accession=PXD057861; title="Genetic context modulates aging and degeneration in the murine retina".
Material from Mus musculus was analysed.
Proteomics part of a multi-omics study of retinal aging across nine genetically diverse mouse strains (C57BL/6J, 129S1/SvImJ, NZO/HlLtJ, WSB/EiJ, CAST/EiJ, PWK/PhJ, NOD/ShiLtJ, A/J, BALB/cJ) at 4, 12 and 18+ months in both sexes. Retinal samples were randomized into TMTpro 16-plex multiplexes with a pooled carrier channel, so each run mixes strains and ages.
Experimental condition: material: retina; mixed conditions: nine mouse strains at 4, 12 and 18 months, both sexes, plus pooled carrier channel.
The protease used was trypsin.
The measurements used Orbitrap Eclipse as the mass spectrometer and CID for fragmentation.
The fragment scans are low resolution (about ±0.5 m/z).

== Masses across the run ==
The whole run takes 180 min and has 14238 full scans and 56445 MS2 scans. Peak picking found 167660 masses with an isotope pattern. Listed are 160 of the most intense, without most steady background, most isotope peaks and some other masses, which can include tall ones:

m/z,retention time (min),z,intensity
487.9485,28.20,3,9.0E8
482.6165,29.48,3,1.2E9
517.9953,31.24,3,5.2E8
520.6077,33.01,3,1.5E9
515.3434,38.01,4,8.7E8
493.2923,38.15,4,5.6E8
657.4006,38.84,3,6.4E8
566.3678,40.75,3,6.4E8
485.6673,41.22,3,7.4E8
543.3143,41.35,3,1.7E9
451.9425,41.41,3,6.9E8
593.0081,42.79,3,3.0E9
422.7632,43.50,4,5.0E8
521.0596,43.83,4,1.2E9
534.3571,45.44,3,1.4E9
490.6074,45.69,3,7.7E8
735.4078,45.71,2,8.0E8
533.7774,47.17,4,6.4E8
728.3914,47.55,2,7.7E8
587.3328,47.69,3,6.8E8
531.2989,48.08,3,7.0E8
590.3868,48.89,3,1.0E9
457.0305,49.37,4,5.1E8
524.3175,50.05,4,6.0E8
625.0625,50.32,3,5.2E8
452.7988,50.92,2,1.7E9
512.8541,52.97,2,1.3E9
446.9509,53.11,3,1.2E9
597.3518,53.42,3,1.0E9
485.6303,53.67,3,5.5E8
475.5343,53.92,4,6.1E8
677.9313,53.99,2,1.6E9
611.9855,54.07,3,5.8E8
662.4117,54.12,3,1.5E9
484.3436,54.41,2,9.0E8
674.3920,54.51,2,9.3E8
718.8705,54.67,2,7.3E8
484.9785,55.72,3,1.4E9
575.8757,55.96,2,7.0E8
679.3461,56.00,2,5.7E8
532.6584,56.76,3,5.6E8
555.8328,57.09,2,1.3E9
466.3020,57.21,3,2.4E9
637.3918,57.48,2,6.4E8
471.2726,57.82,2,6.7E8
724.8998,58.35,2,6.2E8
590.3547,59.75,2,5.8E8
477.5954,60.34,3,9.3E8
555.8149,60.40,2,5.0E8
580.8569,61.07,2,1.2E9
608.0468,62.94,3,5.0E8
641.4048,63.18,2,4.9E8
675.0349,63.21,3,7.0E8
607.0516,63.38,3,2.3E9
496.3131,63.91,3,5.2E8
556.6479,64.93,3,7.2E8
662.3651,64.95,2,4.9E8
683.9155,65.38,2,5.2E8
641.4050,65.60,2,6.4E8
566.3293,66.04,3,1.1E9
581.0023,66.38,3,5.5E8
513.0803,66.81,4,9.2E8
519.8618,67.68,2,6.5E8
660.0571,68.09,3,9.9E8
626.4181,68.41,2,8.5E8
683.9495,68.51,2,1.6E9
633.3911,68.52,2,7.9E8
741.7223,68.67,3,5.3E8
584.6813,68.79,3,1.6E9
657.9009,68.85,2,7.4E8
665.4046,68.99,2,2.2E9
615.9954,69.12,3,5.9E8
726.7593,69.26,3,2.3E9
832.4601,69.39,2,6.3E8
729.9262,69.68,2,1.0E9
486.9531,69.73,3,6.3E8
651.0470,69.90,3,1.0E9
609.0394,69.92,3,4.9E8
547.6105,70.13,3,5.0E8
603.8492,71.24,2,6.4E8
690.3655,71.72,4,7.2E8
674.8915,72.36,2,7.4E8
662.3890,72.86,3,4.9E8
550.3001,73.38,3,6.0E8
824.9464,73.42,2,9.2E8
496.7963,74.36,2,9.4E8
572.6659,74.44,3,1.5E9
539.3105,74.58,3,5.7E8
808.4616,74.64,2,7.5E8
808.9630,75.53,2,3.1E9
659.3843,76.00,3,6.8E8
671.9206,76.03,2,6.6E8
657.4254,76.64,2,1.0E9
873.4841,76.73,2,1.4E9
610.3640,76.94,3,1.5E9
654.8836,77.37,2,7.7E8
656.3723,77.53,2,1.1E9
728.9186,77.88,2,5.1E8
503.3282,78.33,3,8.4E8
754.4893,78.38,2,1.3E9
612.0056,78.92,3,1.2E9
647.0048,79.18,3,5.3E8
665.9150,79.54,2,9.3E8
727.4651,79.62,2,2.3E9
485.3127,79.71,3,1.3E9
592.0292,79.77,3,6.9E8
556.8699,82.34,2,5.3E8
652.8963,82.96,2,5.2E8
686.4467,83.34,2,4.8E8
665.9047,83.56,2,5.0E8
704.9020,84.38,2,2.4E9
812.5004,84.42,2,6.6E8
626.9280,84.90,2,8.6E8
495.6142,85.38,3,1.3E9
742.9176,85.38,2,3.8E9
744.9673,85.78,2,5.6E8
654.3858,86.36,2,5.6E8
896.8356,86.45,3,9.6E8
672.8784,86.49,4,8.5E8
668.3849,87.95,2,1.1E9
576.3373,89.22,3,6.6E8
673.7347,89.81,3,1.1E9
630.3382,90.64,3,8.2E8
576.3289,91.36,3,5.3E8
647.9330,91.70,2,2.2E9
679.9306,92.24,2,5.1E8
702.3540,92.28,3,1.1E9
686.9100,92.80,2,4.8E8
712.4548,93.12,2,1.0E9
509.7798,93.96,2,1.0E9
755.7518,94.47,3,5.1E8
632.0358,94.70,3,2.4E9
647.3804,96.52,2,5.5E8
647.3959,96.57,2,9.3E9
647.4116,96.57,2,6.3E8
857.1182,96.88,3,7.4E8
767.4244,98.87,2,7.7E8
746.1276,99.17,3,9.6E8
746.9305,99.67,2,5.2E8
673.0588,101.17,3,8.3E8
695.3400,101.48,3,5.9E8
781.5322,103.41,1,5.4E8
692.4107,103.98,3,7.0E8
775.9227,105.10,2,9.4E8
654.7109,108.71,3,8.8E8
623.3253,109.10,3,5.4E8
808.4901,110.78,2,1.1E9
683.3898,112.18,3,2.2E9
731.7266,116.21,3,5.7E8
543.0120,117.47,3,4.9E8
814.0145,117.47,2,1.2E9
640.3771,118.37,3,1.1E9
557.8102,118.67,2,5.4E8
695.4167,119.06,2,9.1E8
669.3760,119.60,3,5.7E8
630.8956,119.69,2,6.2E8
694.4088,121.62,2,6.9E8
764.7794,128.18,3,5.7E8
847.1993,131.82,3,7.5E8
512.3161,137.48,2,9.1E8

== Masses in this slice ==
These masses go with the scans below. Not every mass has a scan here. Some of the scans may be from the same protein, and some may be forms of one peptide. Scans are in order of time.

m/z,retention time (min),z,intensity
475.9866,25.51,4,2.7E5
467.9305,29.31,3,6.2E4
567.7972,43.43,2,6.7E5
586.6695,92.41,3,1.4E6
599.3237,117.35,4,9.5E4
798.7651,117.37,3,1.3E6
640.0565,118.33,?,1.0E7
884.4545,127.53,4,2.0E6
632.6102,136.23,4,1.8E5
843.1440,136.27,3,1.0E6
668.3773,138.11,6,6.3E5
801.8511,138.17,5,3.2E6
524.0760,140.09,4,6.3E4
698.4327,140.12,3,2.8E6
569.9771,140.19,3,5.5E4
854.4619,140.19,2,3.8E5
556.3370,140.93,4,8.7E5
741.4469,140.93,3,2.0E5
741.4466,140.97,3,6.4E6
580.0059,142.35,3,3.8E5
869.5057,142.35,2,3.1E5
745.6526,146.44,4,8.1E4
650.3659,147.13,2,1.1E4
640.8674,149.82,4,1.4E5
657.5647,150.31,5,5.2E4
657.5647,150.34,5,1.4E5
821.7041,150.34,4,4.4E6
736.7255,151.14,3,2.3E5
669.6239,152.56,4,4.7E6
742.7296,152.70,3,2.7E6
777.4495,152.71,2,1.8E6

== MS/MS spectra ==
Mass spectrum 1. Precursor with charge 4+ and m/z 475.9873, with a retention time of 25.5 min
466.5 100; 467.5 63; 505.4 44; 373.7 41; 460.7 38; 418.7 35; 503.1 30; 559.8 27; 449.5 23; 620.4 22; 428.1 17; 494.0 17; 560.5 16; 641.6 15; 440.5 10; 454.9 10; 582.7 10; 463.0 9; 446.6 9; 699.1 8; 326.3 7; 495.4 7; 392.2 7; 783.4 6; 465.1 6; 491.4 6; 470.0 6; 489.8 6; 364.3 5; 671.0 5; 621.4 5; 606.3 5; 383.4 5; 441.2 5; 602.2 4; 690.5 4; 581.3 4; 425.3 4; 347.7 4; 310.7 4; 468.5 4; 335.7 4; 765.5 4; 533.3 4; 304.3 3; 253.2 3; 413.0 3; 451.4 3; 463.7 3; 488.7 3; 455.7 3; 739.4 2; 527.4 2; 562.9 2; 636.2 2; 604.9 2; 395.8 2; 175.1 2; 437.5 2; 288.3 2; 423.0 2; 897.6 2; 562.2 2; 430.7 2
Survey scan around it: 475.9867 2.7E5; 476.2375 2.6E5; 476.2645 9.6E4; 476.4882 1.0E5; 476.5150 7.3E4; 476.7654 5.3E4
Annotated peaks: y1 = 175.1 | y2 = 304.3 | b7+++ = 373.7 | y6++ = 392.2 | b8+++ = 428.1 | y7-H2O++ = 440.5 | b5++ = 446.6 | y7++ = 449.5 | y11+++ = 463.0 | b9+++ = 466.5 | b6-H2O++ = 494.0 | b6++ = 503.1 | y4 = 505.4 | b7++ = 559.8 | y5 = 620.4 | y5 M+1 = 621.4 | b8++ = 641.6 | b9++ = 699.1 | y6 = 783.4 | y7 = 897.6
Top hit: (tmtpro)-NPHHTLNYDSNER
Certainty: 0.99
Source protein: A-kinase anchor protein SPHKAP (Sphkap, Q6NSW3)

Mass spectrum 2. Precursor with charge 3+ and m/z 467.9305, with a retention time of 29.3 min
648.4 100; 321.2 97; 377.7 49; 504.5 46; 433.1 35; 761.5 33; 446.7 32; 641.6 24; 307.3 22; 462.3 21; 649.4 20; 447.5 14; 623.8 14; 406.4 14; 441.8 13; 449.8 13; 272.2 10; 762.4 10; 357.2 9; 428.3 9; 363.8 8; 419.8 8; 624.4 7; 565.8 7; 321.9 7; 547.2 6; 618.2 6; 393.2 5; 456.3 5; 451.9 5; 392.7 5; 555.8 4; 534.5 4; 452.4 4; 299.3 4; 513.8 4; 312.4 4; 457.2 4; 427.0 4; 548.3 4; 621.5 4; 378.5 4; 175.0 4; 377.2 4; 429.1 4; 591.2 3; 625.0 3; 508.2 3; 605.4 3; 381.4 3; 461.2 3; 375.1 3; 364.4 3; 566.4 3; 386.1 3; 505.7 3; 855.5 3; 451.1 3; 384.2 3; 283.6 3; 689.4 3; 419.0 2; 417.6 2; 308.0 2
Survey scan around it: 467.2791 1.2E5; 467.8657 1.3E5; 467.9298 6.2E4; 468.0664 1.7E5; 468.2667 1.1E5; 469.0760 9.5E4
Annotated peaks: b3++ = 321.2 | y3-H2O = 357.2 | b4++ = 377.7 | y7++ = 381.4 | b5++ = 406.4 | y8++ = 449.8 | b2 = 504.5 | b3 = 641.6 | y6 = 648.4 | y6 M+1 = 649.4 | y7 = 761.5 | y7 M+1 = 762.4
Top hit: (tmtpro)-AQHLGESTVR
Certainty: 0.99
Source protein: ATP synthase F(1) complex catalytic subunit beta, mitochondrial (Atp5f1b, P56480)

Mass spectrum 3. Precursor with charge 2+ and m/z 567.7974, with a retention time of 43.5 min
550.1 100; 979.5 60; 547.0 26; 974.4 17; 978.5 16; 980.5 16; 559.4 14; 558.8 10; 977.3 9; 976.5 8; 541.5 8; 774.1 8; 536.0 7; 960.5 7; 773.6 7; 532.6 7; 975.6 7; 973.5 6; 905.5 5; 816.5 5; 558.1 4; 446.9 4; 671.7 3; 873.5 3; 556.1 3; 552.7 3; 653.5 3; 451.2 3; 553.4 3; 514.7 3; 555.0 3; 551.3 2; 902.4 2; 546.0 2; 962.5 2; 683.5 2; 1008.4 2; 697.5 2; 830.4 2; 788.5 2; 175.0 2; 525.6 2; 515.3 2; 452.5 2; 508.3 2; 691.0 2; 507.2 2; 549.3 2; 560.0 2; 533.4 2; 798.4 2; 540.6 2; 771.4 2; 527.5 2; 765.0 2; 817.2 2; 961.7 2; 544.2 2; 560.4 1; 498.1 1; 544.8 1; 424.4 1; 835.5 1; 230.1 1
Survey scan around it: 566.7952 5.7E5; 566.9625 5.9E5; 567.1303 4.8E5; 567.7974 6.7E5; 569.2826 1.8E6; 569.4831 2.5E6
Annotated peaks: p-H2O++ = 558.8 | b3 = 653.5 | y6 = 683.5 | b4 = 816.5 | b5 = 873.5 | b6 = 960.5
Top hit: (tmtpro)-FNSYGSR
Certainty: 0.50
Also possible: something else 0.50
Source protein: Cytoplasmic aconitate hydratase (Aco1, P28271), if the peptide is right

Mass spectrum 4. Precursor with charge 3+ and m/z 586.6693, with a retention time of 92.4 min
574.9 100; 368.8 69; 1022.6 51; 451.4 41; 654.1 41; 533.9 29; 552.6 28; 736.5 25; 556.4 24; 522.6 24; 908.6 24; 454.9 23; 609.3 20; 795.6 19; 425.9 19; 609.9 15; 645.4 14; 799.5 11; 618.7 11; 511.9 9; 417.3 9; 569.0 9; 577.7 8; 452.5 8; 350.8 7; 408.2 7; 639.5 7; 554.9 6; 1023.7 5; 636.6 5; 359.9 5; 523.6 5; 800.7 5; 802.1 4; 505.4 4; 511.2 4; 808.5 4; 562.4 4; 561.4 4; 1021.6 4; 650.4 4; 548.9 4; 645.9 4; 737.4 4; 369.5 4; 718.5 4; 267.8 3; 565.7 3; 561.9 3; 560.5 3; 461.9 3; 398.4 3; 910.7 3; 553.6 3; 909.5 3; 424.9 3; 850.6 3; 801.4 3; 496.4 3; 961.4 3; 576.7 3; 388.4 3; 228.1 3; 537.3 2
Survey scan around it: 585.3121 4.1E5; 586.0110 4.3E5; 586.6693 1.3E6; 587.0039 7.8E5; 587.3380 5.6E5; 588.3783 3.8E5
Annotated peaks: y4++ = 368.8 | y5++ = 425.9 | y1 = 451.4 | y1 M+1 = 452.5 | b5++ = 454.9 | a2 = 505.4 | b6++ = 511.9 | y2 = 552.6 | y2 M+1 = 553.6 | b7++ = 560.5 | y3 = 639.5 | b9-H2O++ = 645.4 | b9++ = 654.1 | y4-H2O = 718.5 | y4 = 736.5 | y4 M+1 = 737.4 | b4 = 795.6 | y5 = 850.6 | b5 = 908.6 | b5 M+1 = 909.5 | b6 = 1022.6 | b6 M+1 = 1023.7
Top hit: (tmtpro)-VEDFLNPSTK(tmtpro)
Certainty: 0.99
Source protein: EEF1A lysine methyltransferase 2 (Eef1akmt2, Q9D853)

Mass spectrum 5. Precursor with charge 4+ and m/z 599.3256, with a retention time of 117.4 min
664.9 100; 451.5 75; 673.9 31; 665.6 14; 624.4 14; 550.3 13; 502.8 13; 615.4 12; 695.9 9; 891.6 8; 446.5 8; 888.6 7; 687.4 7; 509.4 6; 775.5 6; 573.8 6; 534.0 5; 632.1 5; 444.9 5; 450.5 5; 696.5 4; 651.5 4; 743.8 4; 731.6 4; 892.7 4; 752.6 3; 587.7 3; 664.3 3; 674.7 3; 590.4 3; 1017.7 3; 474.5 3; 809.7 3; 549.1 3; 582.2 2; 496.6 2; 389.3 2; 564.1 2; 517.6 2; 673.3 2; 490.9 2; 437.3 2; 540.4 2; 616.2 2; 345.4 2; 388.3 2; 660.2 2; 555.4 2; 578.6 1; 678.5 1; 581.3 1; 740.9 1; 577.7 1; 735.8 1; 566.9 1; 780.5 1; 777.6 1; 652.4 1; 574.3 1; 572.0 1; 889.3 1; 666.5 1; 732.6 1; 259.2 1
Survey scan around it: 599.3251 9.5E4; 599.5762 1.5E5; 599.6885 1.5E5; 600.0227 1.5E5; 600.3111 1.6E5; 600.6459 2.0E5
Annotated peaks: y4 = 474.5 | y8++ or b6++ = 502.8 | b2 = 517.6 | y11++ = 632.1 | b3 = 664.9 | y12++ or b10++ = 695.9 | y6 = 731.6 | y6 M+1 = 732.6 | y14++ = 809.7 | y7 = 891.6 | y7 M+1 = 892.7
Top hit: (tmtpro)-LVFLNLQGNSLC(cam)QEEGIR
Certainty: 0.90
Source protein: Geranylgeranyl transferase type-2 subunit alpha (Rabggta, Q9JHK4)

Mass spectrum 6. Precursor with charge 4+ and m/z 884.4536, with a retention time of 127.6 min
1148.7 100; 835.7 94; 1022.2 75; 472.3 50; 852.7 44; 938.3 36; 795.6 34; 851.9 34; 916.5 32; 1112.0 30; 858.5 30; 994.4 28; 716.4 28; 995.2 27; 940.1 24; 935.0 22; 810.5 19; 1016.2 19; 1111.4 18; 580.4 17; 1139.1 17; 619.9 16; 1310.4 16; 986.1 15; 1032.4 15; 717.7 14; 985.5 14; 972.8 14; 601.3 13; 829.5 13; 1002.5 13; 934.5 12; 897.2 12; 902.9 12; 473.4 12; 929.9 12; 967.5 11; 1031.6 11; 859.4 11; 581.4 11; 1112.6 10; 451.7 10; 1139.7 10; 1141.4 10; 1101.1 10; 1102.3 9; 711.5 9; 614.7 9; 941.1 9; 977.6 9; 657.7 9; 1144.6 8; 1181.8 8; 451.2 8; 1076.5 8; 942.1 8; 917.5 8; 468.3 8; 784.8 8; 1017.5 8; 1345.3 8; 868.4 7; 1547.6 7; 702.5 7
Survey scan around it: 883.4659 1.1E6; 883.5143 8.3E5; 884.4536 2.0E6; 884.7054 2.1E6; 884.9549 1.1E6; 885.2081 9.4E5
Annotated peaks: b1 = 468.3 | y4 = 472.3 | y4 M+1 = 473.4 | y5 = 601.3 | b6++ = 702.5 | y6 = 716.4 | b8++ = 795.6 | y7 = 829.5 | b9++ = 851.9 | y8 = 916.5 | y8 M+1 = 917.5 | b11++ = 938.3 | y9 = 1031.6 | b14++ = 1139.1 | y10 = 1144.6 | b17++ = 1310.4 | y13 = 1547.6
Top hit: (tmtpro)-YPNK(tmtpro)YESVIATLC(cam)ENLDSLDEPEAR
Certainty: 0.99
Source protein: AP-1 complex subunit beta-1 (Ap1b1, O35643)

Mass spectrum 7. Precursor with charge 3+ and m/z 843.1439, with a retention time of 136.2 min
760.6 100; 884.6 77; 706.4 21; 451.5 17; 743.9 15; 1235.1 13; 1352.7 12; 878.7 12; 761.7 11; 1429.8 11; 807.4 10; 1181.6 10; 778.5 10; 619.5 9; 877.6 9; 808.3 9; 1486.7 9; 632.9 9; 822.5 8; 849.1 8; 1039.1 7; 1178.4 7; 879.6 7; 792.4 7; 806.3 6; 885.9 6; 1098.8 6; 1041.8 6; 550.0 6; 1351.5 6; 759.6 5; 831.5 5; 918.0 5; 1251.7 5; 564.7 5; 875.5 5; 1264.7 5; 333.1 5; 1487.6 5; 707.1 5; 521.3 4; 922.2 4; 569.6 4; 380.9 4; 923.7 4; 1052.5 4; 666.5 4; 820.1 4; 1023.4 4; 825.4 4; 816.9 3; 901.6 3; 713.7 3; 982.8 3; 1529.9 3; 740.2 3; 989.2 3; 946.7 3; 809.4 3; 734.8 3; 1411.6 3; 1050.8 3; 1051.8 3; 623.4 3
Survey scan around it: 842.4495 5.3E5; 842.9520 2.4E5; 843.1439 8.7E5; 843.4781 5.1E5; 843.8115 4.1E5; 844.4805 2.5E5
Annotated peaks: y4++ = 380.9 | y1 = 451.5 | y8++ = 550.0 | y9++ = 623.4 | b8-H2O++ = 632.9 | b9-H2O++ = 706.4 | b10++ = 743.9 | y4 = 760.6 | y4 M+1 = 761.7 | b11++ = 792.4 | b4 = 822.5 | y5 = 831.5 | b12++ = 849.1 | b13-H2O++ = 875.5 | b13++ = 884.6 | b5 = 923.7 | b15++ = 982.8 | b16++ = 1039.1 | y7 = 1041.8 | b6 = 1052.5 | y8 = 1098.8 | b7 = 1181.6 | b8-H2O = 1264.7 | b9 = 1429.8 | b10 = 1486.7 | b10 M+1 = 1487.6
Top hit: (tmtpro)-MLC(cam)ITEETFGPLAPVIK(tmtpro)
Certainty: 0.99
Source protein: Succinate-semialdehyde dehydrogenase, mitochondrial (Aldh5a1, Q8BWF0)

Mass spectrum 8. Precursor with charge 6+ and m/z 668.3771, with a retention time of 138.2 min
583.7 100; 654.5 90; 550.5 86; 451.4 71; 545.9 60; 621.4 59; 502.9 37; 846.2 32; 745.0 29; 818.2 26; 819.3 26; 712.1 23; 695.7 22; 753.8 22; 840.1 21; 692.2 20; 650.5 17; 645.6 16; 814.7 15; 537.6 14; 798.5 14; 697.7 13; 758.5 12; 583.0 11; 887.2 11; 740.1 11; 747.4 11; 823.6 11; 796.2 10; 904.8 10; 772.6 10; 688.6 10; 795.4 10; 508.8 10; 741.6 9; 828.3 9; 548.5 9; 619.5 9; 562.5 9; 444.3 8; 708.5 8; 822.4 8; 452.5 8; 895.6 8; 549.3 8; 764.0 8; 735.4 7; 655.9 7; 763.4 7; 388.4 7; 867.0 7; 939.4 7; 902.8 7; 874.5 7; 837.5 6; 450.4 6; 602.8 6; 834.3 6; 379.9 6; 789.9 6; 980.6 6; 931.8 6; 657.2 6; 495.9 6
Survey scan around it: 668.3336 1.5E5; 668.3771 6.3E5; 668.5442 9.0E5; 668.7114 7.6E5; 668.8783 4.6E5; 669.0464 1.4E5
Annotated peaks: y5++ = 450.4 | y1 = 451.4 | y1 M+1 = 452.5 | y2 = 550.5 | b3 = 645.6 | y9++ = 695.7 | b4-NH3 = 741.6 | b8++ = 753.8 | b4 = 758.5 | y4 = 798.5 | b9++ = 818.2
Top hit: (tmtpro)-NIILEEGK(tmtpro)EILVGDVGQTVDDPYTTFVK(tmtpro)
Certainty: 0.99
Source protein: Cofilin-1 (Cfl1, P18760)

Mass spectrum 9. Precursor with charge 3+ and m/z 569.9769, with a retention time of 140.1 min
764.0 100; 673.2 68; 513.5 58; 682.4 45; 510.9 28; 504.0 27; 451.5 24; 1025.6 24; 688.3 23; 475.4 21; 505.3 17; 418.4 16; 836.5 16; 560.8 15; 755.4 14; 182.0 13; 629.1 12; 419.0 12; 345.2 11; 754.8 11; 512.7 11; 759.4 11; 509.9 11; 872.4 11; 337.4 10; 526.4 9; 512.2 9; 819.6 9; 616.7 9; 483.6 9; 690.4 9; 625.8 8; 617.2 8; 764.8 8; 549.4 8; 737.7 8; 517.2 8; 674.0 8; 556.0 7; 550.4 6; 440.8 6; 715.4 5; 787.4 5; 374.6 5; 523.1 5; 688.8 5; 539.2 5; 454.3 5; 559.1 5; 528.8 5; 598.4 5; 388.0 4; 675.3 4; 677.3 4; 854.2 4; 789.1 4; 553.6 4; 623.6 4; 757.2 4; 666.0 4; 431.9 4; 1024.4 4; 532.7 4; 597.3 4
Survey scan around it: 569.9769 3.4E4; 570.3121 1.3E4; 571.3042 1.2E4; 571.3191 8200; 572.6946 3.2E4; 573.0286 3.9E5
Annotated peaks: y1 = 182.0 | b4++ = 337.4 | y2 = 345.2 | b6++ = 475.4 | b7++ = 510.9 | y4 = 559.1 | b9++ = 625.8 | b4 or b10-H2O++ = 673.2 | b10++ = 682.4 | y5 = 688.3 | y6 = 759.4 | b11++ = 764.0 | b5 = 836.5 | y7 = 872.4
Top hit: (tmtpro)-SIPAYLAETLYY
Certainty: 0.99
Source protein: Annexin A5 (Anxa5, P48036)

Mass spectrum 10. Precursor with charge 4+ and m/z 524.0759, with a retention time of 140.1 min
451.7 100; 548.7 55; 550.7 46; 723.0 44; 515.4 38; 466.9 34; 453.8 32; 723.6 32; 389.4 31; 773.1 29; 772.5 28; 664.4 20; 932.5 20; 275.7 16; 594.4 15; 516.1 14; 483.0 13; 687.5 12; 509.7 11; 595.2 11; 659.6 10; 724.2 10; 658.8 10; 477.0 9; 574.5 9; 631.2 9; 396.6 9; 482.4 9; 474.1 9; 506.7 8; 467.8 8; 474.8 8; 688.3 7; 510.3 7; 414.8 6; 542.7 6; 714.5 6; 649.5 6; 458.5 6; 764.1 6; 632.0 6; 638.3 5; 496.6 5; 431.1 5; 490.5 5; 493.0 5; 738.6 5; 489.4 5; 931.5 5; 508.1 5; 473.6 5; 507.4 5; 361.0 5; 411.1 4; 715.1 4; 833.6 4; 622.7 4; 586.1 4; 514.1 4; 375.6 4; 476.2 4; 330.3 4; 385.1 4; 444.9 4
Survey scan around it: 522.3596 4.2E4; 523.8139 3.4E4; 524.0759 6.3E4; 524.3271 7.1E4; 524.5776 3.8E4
Annotated peaks: y1 = 451.7 | y6++ = 474.1 | y2 = 550.7 | b8++ = 574.5 | b9++ = 631.2 | b10++ = 687.5 | b11++ = 723.0
Top hit: (tmtpro)-TSGNLEQLLLAVVK(tmtpro)
Certainty: 0.99
Source protein: Annexin A5 (Anxa5, P48036)

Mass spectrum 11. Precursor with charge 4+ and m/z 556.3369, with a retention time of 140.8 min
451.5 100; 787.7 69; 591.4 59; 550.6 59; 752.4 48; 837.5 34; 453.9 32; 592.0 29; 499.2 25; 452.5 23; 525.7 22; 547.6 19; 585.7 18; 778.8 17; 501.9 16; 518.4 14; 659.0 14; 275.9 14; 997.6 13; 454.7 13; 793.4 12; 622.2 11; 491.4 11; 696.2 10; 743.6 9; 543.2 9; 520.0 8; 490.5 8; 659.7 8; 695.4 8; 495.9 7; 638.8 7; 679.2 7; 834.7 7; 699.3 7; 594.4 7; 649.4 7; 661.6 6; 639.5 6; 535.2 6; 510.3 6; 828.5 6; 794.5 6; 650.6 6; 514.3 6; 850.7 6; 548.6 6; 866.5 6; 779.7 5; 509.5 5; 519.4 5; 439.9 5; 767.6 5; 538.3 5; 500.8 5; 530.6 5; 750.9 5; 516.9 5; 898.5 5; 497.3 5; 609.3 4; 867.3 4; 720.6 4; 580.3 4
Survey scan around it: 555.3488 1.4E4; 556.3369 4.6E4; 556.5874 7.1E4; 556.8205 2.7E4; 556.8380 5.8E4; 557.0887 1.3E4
Against scan 10, this peptide measures about 129.04 Da heavier. Recurring here: that scan's y1 and y2. Shifted by that mass, divided by the ion's charge: that scan's b10++ to 752.4 (b11++ here), b11++ to 787.7 (b12++ here).
Annotated peaks: y2++ = 275.9 | y1 = 451.5 | y1 M+1 = 452.5 | b6++ = 453.9 | b7++ = 518.4 | y7++ = 530.6 | b2 = 535.2 | y2 = 550.6 | b3 = 622.2 | y3 = 649.4 | y9++ = 659.0 | y4 = 720.6 | b11++ = 752.4 | b12++ = 787.7 | b5 = 793.4 | b5 M+1 = 794.5
Top hit: (tmtpro)-ETSGNLEQLLLAVVK(tmtpro)
Certainty: 0.99
Source protein: Annexin A5 (Anxa5, P48036)

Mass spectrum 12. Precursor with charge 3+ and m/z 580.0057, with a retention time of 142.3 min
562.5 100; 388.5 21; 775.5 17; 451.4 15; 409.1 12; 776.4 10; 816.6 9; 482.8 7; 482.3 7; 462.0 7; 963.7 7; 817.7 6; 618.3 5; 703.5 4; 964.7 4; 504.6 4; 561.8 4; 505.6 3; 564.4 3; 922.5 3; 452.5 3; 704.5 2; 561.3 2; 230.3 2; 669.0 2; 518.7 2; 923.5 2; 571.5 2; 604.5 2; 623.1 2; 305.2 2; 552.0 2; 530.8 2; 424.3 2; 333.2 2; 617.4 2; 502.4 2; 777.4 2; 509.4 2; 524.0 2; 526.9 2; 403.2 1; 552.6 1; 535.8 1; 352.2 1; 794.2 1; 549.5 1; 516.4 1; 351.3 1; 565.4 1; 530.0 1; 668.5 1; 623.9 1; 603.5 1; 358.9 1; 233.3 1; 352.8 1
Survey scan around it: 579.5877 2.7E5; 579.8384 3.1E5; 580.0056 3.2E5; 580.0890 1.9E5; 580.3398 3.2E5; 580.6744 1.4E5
Annotated peaks: y7++ = 388.5 | b4++ = 409.1 | y8++ = 462.0 | b3 = 703.5 | b3 M+1 = 704.5 | y7 = 775.5 | y7 M+1 = 776.4 | b4 = 816.6 | b4 M+1 = 817.7 | y8 = 922.5 | b5 = 963.7 | b5 M+1 = 964.7
Top hit: (tmtpro)-WIVLFPEGGFLR
Certainty: 0.99
Source protein: Acyl-CoA:lysophosphatidylglycerol acyltransferase 1 (Lpgat1, Q91YX5)

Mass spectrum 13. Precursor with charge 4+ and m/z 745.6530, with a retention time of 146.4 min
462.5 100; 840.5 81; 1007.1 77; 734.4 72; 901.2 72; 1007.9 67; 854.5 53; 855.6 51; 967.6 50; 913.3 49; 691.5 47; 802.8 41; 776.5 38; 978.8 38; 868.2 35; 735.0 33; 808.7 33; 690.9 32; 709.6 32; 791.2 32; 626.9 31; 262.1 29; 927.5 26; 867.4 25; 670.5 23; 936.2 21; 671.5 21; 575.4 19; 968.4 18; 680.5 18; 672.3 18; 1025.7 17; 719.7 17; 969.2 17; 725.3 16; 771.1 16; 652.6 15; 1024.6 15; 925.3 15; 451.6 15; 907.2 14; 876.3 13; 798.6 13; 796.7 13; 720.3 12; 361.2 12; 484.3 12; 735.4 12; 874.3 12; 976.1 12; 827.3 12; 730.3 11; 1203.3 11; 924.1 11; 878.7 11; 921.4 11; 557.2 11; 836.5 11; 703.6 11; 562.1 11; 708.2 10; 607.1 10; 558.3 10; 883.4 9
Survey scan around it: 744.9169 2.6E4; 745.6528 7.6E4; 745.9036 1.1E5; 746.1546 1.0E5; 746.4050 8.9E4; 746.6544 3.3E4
Annotated peaks: y2 = 262.1 | y3 = 361.2 | y4 = 462.5 | b5 = 557.2 | y7++ = 562.1 | y5 = 575.4 | b6 = 670.5 | y9++ = 690.9 | y16+++ = 709.6 | y10++ = 734.4 | y18+++ = 771.1 | y11++ = 791.2 | y19+++ = 808.7 | b8-H2O = 836.5 | b8 = 854.5 | y13++ = 913.3 | y22+++ = 927.5 | b9 = 967.6 | b9 M+1 = 968.4 | y14++ = 978.8 | y15++ = 1007.1 | b10 = 1024.6 | b19++ or y19-H2O++ = 1203.3
Top hit: SLQDIIAILGMDELSEEDK(tmtpro)LTVSR
Certainty: 0.99
Source protein: ATP synthase F(1) complex catalytic subunit beta, mitochondrial (Atp5f1b, P56480)

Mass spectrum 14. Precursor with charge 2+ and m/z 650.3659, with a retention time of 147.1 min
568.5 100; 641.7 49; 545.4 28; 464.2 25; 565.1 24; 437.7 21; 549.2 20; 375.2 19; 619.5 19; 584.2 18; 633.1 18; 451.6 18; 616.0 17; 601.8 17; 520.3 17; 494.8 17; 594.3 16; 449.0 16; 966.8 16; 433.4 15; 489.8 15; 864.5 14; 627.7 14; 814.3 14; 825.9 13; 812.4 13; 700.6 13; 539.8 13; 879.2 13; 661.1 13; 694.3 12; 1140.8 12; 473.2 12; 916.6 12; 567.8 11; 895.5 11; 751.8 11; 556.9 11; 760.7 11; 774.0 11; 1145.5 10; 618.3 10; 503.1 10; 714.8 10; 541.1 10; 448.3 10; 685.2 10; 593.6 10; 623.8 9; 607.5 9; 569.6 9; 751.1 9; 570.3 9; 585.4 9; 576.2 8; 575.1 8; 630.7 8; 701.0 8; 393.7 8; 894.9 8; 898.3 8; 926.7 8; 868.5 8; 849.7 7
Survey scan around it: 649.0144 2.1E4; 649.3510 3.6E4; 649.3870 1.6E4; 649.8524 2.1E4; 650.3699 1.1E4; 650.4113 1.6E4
Annotated peaks: none
Top hit: no reliable match

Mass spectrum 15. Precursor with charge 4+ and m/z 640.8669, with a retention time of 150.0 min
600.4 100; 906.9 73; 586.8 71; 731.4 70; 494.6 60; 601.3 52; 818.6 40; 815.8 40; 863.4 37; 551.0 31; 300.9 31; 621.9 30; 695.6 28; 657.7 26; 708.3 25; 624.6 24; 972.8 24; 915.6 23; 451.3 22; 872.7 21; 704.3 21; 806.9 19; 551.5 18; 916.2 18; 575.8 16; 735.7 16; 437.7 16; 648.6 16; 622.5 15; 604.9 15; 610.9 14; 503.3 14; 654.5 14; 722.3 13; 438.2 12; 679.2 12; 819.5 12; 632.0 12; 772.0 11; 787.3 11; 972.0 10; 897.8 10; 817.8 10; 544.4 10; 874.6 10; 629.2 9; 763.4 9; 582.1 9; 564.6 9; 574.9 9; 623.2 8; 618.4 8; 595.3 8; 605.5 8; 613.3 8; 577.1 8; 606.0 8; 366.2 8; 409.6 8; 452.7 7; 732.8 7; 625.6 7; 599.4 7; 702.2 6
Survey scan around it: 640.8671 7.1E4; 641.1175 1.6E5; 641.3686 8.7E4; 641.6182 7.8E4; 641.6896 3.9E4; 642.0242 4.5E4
Annotated peaks: y6++ = 300.9 | y7++ = 366.2 | y5 = 503.3 | y6 = 600.4 | y6 M+1 = 601.3 | y12++ = 624.6 | b12++ = 657.7 | y14++ = 695.6 | b5 = 704.3 | b13++ = 708.3 | y7 = 731.4 | b14++ = 772.0 | y16++ = 787.3 | b15++ = 815.8 | y8 = 818.6 | y8 M+1 = 819.5 | y18++ = 872.7 | b7 = 874.6 | b17++ = 915.6
Top hit: (tmtpro)-LSAAGIGLLAAATQSLSMPASLGR
Certainty: 0.90
Source protein: Matrin-3 (Matr3, Q8K310)

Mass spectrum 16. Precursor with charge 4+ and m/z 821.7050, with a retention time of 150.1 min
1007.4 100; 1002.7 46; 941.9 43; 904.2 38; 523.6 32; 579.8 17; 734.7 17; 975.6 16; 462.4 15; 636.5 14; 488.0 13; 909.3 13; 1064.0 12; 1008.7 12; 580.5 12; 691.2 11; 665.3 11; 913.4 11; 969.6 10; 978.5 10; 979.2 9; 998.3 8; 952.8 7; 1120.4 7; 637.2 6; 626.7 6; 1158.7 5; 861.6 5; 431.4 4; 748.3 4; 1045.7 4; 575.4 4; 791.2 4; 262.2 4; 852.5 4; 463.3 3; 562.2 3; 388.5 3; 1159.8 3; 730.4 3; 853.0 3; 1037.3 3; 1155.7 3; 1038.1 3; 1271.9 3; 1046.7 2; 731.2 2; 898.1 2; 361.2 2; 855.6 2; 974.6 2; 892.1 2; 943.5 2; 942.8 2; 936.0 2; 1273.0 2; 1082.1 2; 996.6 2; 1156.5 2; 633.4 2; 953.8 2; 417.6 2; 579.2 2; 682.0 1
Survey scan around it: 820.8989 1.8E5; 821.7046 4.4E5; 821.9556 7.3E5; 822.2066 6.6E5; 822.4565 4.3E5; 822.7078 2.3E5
Against scan 13, this peptide measures about 304.21 Da heavier. Recurring here: scan 13's y3, y4, y5, y9++, y10++, y11++, y13++ and y14++. Shifted by that mass: that scan's b5 to 861.6, b6 to 974.6, b8 to 1158.7, b9 to 1271.9.
Annotated peaks: y2 = 262.2 | y3 = 361.2 | y4 = 462.4 | y4 M+1 = 463.3 | b6++ = 488.0 | b7++ = 523.6 | y5 = 575.4 | b8++ = 579.8 | b3 = 633.4 | b9++ = 636.5 | y9++ = 691.2 | y10++ = 734.7 | b4 = 748.3 | y11++ = 791.2 | b13++ = 852.5 | y12++ = 855.6 | b5 = 861.6 | y13-H2O++ = 904.2 | b14++ = 909.3 | y13++ = 913.4 | b15++ = 952.8 | y14-H2O++ = 969.6 | b6 = 974.6 | y14++ = 978.5 | y15-H2O++ = 998.3 | y15++ or y6 = 1007.4 | b7 = 1045.7 | b7 M+1 = 1046.7 | y16++ = 1064.0 | y17++ = 1120.4 | y18++ = 1155.7 | b8 = 1158.7 | b8 M+1 = 1159.8 | b9 = 1271.9 | b9 M+1 = 1273.0
Top hit: (tmtpro)-SLQDIIAILGMDELSEEDK(tmtpro)LTVSR
Certainty: 0.99
Source protein: ATP synthase F(1) complex catalytic subunit beta, mitochondrial (Atp5f1b, P56480)

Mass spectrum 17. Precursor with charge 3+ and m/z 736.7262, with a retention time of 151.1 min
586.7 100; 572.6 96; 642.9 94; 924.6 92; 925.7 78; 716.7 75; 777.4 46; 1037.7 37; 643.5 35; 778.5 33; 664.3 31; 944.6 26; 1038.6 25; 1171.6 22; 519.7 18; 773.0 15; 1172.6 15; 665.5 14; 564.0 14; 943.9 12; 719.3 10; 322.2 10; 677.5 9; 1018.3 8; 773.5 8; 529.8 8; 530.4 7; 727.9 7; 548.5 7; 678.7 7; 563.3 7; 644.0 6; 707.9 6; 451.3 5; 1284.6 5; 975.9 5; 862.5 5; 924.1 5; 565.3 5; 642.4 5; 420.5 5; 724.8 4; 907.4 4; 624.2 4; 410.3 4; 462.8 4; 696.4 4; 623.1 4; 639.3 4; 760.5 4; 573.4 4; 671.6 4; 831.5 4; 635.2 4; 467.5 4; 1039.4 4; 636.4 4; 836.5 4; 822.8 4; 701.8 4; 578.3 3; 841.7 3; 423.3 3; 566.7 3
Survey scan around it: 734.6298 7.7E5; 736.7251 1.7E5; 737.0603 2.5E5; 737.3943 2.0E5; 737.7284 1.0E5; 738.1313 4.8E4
Annotated peaks: y2 = 322.2 | y7++ = 462.8 | y8++ = 519.7 | b8++ = 586.7 | b9++ = 642.9 | y5 = 664.3 | y5 M+1 = 665.5 | b3 = 677.5 | b10++ = 716.7 | b11++ = 773.0 | y6 = 777.4 | b5 = 862.5 | y7 = 924.6 | b14++ = 943.9 | y8 = 1037.7 | y8 M+1 = 1038.6 | b8 = 1171.6 | b8 M+1 = 1172.6 | b9 = 1284.6
Top hit: (tmtpro)-DQEGQD(-h2o)VLLFIDNIFR
Certainty: 0.85
Also possible: something else 0.15
Source protein: ATP synthase F(1) complex catalytic subunit beta, mitochondrial (Atp5f1b, P56480)

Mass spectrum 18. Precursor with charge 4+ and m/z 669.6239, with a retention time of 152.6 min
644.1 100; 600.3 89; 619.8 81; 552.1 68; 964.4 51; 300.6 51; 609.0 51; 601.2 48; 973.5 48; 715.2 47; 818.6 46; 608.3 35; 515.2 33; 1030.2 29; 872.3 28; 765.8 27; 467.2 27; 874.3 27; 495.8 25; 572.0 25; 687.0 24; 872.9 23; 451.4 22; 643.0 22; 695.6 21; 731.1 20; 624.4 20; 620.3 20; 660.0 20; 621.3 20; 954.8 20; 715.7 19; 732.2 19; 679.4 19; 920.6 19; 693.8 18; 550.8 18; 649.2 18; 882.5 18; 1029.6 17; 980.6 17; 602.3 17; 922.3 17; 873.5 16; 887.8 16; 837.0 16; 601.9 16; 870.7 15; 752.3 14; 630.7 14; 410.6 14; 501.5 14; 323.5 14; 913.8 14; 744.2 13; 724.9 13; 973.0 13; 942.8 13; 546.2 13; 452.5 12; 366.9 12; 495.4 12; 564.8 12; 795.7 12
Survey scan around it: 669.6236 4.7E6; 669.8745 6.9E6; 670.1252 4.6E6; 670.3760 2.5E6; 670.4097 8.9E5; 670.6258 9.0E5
Relative to scan 15, this peptide measures about 115.03 Da heavier. The peaks in common include that scan's y6, y6++, y8, y12++ and y14++. Moved by the same mass, divided by the ion's charge: that scan's b12++ to 715.2 (b13++ here), b17++ to 973.5 (b18++ here).
Annotated peaks: y6++ = 300.6 | y6 = 600.3 | b3 = 620.3 | y12++ = 624.4 | y13++ = 660.0 | b12++ = 679.4 | y14++ = 695.6 | b13++ = 715.2 | y15++ = 731.1 | y8 = 818.6 | b16++ or y18++ = 872.9 | b18-H2O++ = 964.4 | b18++ = 973.5
Top hit: (tmtpro)-DLSAAGIGLLAAATQSLSMPASLGR
Certainty: 0.90
Source protein: Matrin-3 (Matr3, Q8K310)

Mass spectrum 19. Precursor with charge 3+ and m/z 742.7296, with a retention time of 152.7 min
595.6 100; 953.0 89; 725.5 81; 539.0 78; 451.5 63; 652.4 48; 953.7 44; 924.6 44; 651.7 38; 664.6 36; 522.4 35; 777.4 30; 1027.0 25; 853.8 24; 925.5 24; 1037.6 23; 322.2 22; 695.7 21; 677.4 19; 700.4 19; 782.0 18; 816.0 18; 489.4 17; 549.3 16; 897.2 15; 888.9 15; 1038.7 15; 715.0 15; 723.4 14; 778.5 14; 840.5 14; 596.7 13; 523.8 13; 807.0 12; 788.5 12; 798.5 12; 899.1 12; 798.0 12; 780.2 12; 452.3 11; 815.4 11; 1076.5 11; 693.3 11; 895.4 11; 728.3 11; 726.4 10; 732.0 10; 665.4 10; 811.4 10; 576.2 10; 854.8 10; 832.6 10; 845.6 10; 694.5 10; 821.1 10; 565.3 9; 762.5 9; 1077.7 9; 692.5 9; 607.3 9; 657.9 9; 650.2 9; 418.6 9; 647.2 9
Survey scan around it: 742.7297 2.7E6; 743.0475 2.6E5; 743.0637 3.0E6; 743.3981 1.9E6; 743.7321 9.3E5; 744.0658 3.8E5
Compared with scan 17, the neutral mass is about 18.01 Da heavier. Recurring here: that scan's b3, y2, y6, y7 and y8. Shifted by that mass, divided by the ion's charge: scan 17's b8++ to 595.6, b9++ to 651.7, b10++ to 725.5, b11++ to 782.0, b14++ to 953.0.
Annotated peaks: y2 = 322.2 | b7++ = 539.0 | y4 = 549.3 | b8++ = 595.6 | b9++ = 651.7 | b3 = 677.4 | b10++ = 725.5 | y6 = 777.4 | y6 M+1 = 778.5 | b11++ = 782.0 | y7 = 924.6 | y7 M+1 = 925.5 | b14++ = 953.0 | y8 = 1037.6 | y8 M+1 = 1038.7 | b7 = 1076.5 | b7 M+1 = 1077.7
Top hit: (tmtpro)-DQEGQDVLLFIDNIFR
Certainty: 0.90
Source protein: ATP synthase F(1) complex catalytic subunit beta, mitochondrial (Atp5f1b, P56480)

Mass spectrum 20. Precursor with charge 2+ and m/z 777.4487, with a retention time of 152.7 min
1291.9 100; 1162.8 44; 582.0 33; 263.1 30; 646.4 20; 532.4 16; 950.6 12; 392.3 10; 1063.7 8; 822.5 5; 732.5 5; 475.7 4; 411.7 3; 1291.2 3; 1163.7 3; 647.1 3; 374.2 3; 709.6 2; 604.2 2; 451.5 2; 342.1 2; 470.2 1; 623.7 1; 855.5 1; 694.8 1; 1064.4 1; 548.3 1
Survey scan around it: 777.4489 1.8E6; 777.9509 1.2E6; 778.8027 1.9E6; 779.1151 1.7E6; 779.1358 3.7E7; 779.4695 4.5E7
Annotated peaks: y2 = 263.1 | y3-H2O = 374.2 | y3 = 392.3 | y5 = 604.2 | b3 = 709.6 | y6 = 732.5 | b4 = 822.5 | b5 = 950.6 | b6 = 1063.7 | b7 = 1162.8 | b7 M+1 = 1163.7 | b8 = 1291.9
Top hit: (tmtpro)-YQLLQLVEPF
Certainty: 0.99
Source protein: Matrin-3 (Matr3, Q8K310)

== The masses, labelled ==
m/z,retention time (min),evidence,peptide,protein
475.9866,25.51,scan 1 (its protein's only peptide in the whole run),(tmtpro)-NPHHTLNYDSNER,Sphkap (rests on one peptide)
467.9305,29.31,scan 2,(tmtpro)-AQHLGESTVR,Atp5f1b
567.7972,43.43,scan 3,(tmtpro)-FNSYGSR (uncertain),"Aco1, if the peptide is right"
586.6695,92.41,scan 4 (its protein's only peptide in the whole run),(tmtpro)-VEDFLNPSTK(tmtpro),Eef1akmt2 (rests on one peptide)
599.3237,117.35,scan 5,(tmtpro)-LVFLNLQGNSLC(cam)QEEGIR,Rabggta
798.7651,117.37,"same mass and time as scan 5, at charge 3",(tmtpro)-LVFLNLQGNSLC(cam)QEEGIR,Rabggta
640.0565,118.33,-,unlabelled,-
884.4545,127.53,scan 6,(tmtpro)-YPNK(tmtpro)YESVIATLC(cam)ENLDSLDEPEAR,Ap1b1
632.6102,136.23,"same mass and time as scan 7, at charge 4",(tmtpro)-MLC(cam)ITEETFGPLAPVIK(tmtpro),Aldh5a1
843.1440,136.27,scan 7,(tmtpro)-MLC(cam)ITEETFGPLAPVIK(tmtpro),Aldh5a1
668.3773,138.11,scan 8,(tmtpro)-NIILEEGK(tmtpro)EILVGDVGQTVDDPYTTFVK(tmtpro),Cfl1
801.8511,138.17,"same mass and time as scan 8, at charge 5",(tmtpro)-NIILEEGK(tmtpro)EILVGDVGQTVDDPYTTFVK(tmtpro),Cfl1
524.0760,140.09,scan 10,(tmtpro)-TSGNLEQLLLAVVK(tmtpro),Anxa5
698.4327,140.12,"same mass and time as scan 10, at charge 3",(tmtpro)-TSGNLEQLLLAVVK(tmtpro),Anxa5
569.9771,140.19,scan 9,(tmtpro)-SIPAYLAETLYY,Anxa5
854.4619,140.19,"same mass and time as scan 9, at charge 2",(tmtpro)-SIPAYLAETLYY,Anxa5
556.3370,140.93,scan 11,(tmtpro)-ETSGNLEQLLLAVVK(tmtpro),Anxa5
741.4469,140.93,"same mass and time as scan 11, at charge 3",(tmtpro)-ETSGNLEQLLLAVVK(tmtpro),Anxa5
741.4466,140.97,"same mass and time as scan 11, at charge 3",(tmtpro)-ETSGNLEQLLLAVVK(tmtpro),Anxa5
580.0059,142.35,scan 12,(tmtpro)-WIVLFPEGGFLR,Lpgat1
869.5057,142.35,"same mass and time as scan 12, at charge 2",(tmtpro)-WIVLFPEGGFLR,Lpgat1
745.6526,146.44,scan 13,SLQDIIAILGMDELSEEDK(tmtpro)LTVSR,Atp5f1b
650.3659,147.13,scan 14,unlabelled,-
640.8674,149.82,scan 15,(tmtpro)-LSAAGIGLLAAATQSLSMPASLGR,Matr3
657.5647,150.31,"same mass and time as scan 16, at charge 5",(tmtpro)-SLQDIIAILGMDELSEEDK(tmtpro)LTVSR,Atp5f1b
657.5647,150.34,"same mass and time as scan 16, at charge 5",(tmtpro)-SLQDIIAILGMDELSEEDK(tmtpro)LTVSR,Atp5f1b
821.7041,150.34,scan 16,(tmtpro)-SLQDIIAILGMDELSEEDK(tmtpro)LTVSR,Atp5f1b
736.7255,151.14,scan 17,(tmtpro)-DQEGQD(-h2o)VLLFIDNIFR,Atp5f1b
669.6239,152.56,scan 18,(tmtpro)-DLSAAGIGLLAAATQSLSMPASLGR,Matr3
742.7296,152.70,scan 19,(tmtpro)-DQEGQDVLLFIDNIFR,Atp5f1b
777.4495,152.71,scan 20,(tmtpro)-YQLLQLVEPF,Matr3

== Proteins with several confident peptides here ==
- Scans 2, 13, 16, 17 and 19: 3 peptides of ATP synthase F(1) complex catalytic subunit beta, mitochondrial (Atp5f1b, P56480). These scans cover residues 100-109, 295-310 and 433-456 of its 529 residues.
- Scans 9, 10 and 11: 3 peptides of Annexin A5 (Anxa5, P48036). These scans cover residues 226-240 and 244-255 of its 319 residues.
- Scans 15, 18 and 20: 3 peptides of Matrin-3 (Matr3, Q8K310). These scans cover residues 20-44 and 413-422 of its 846 residues.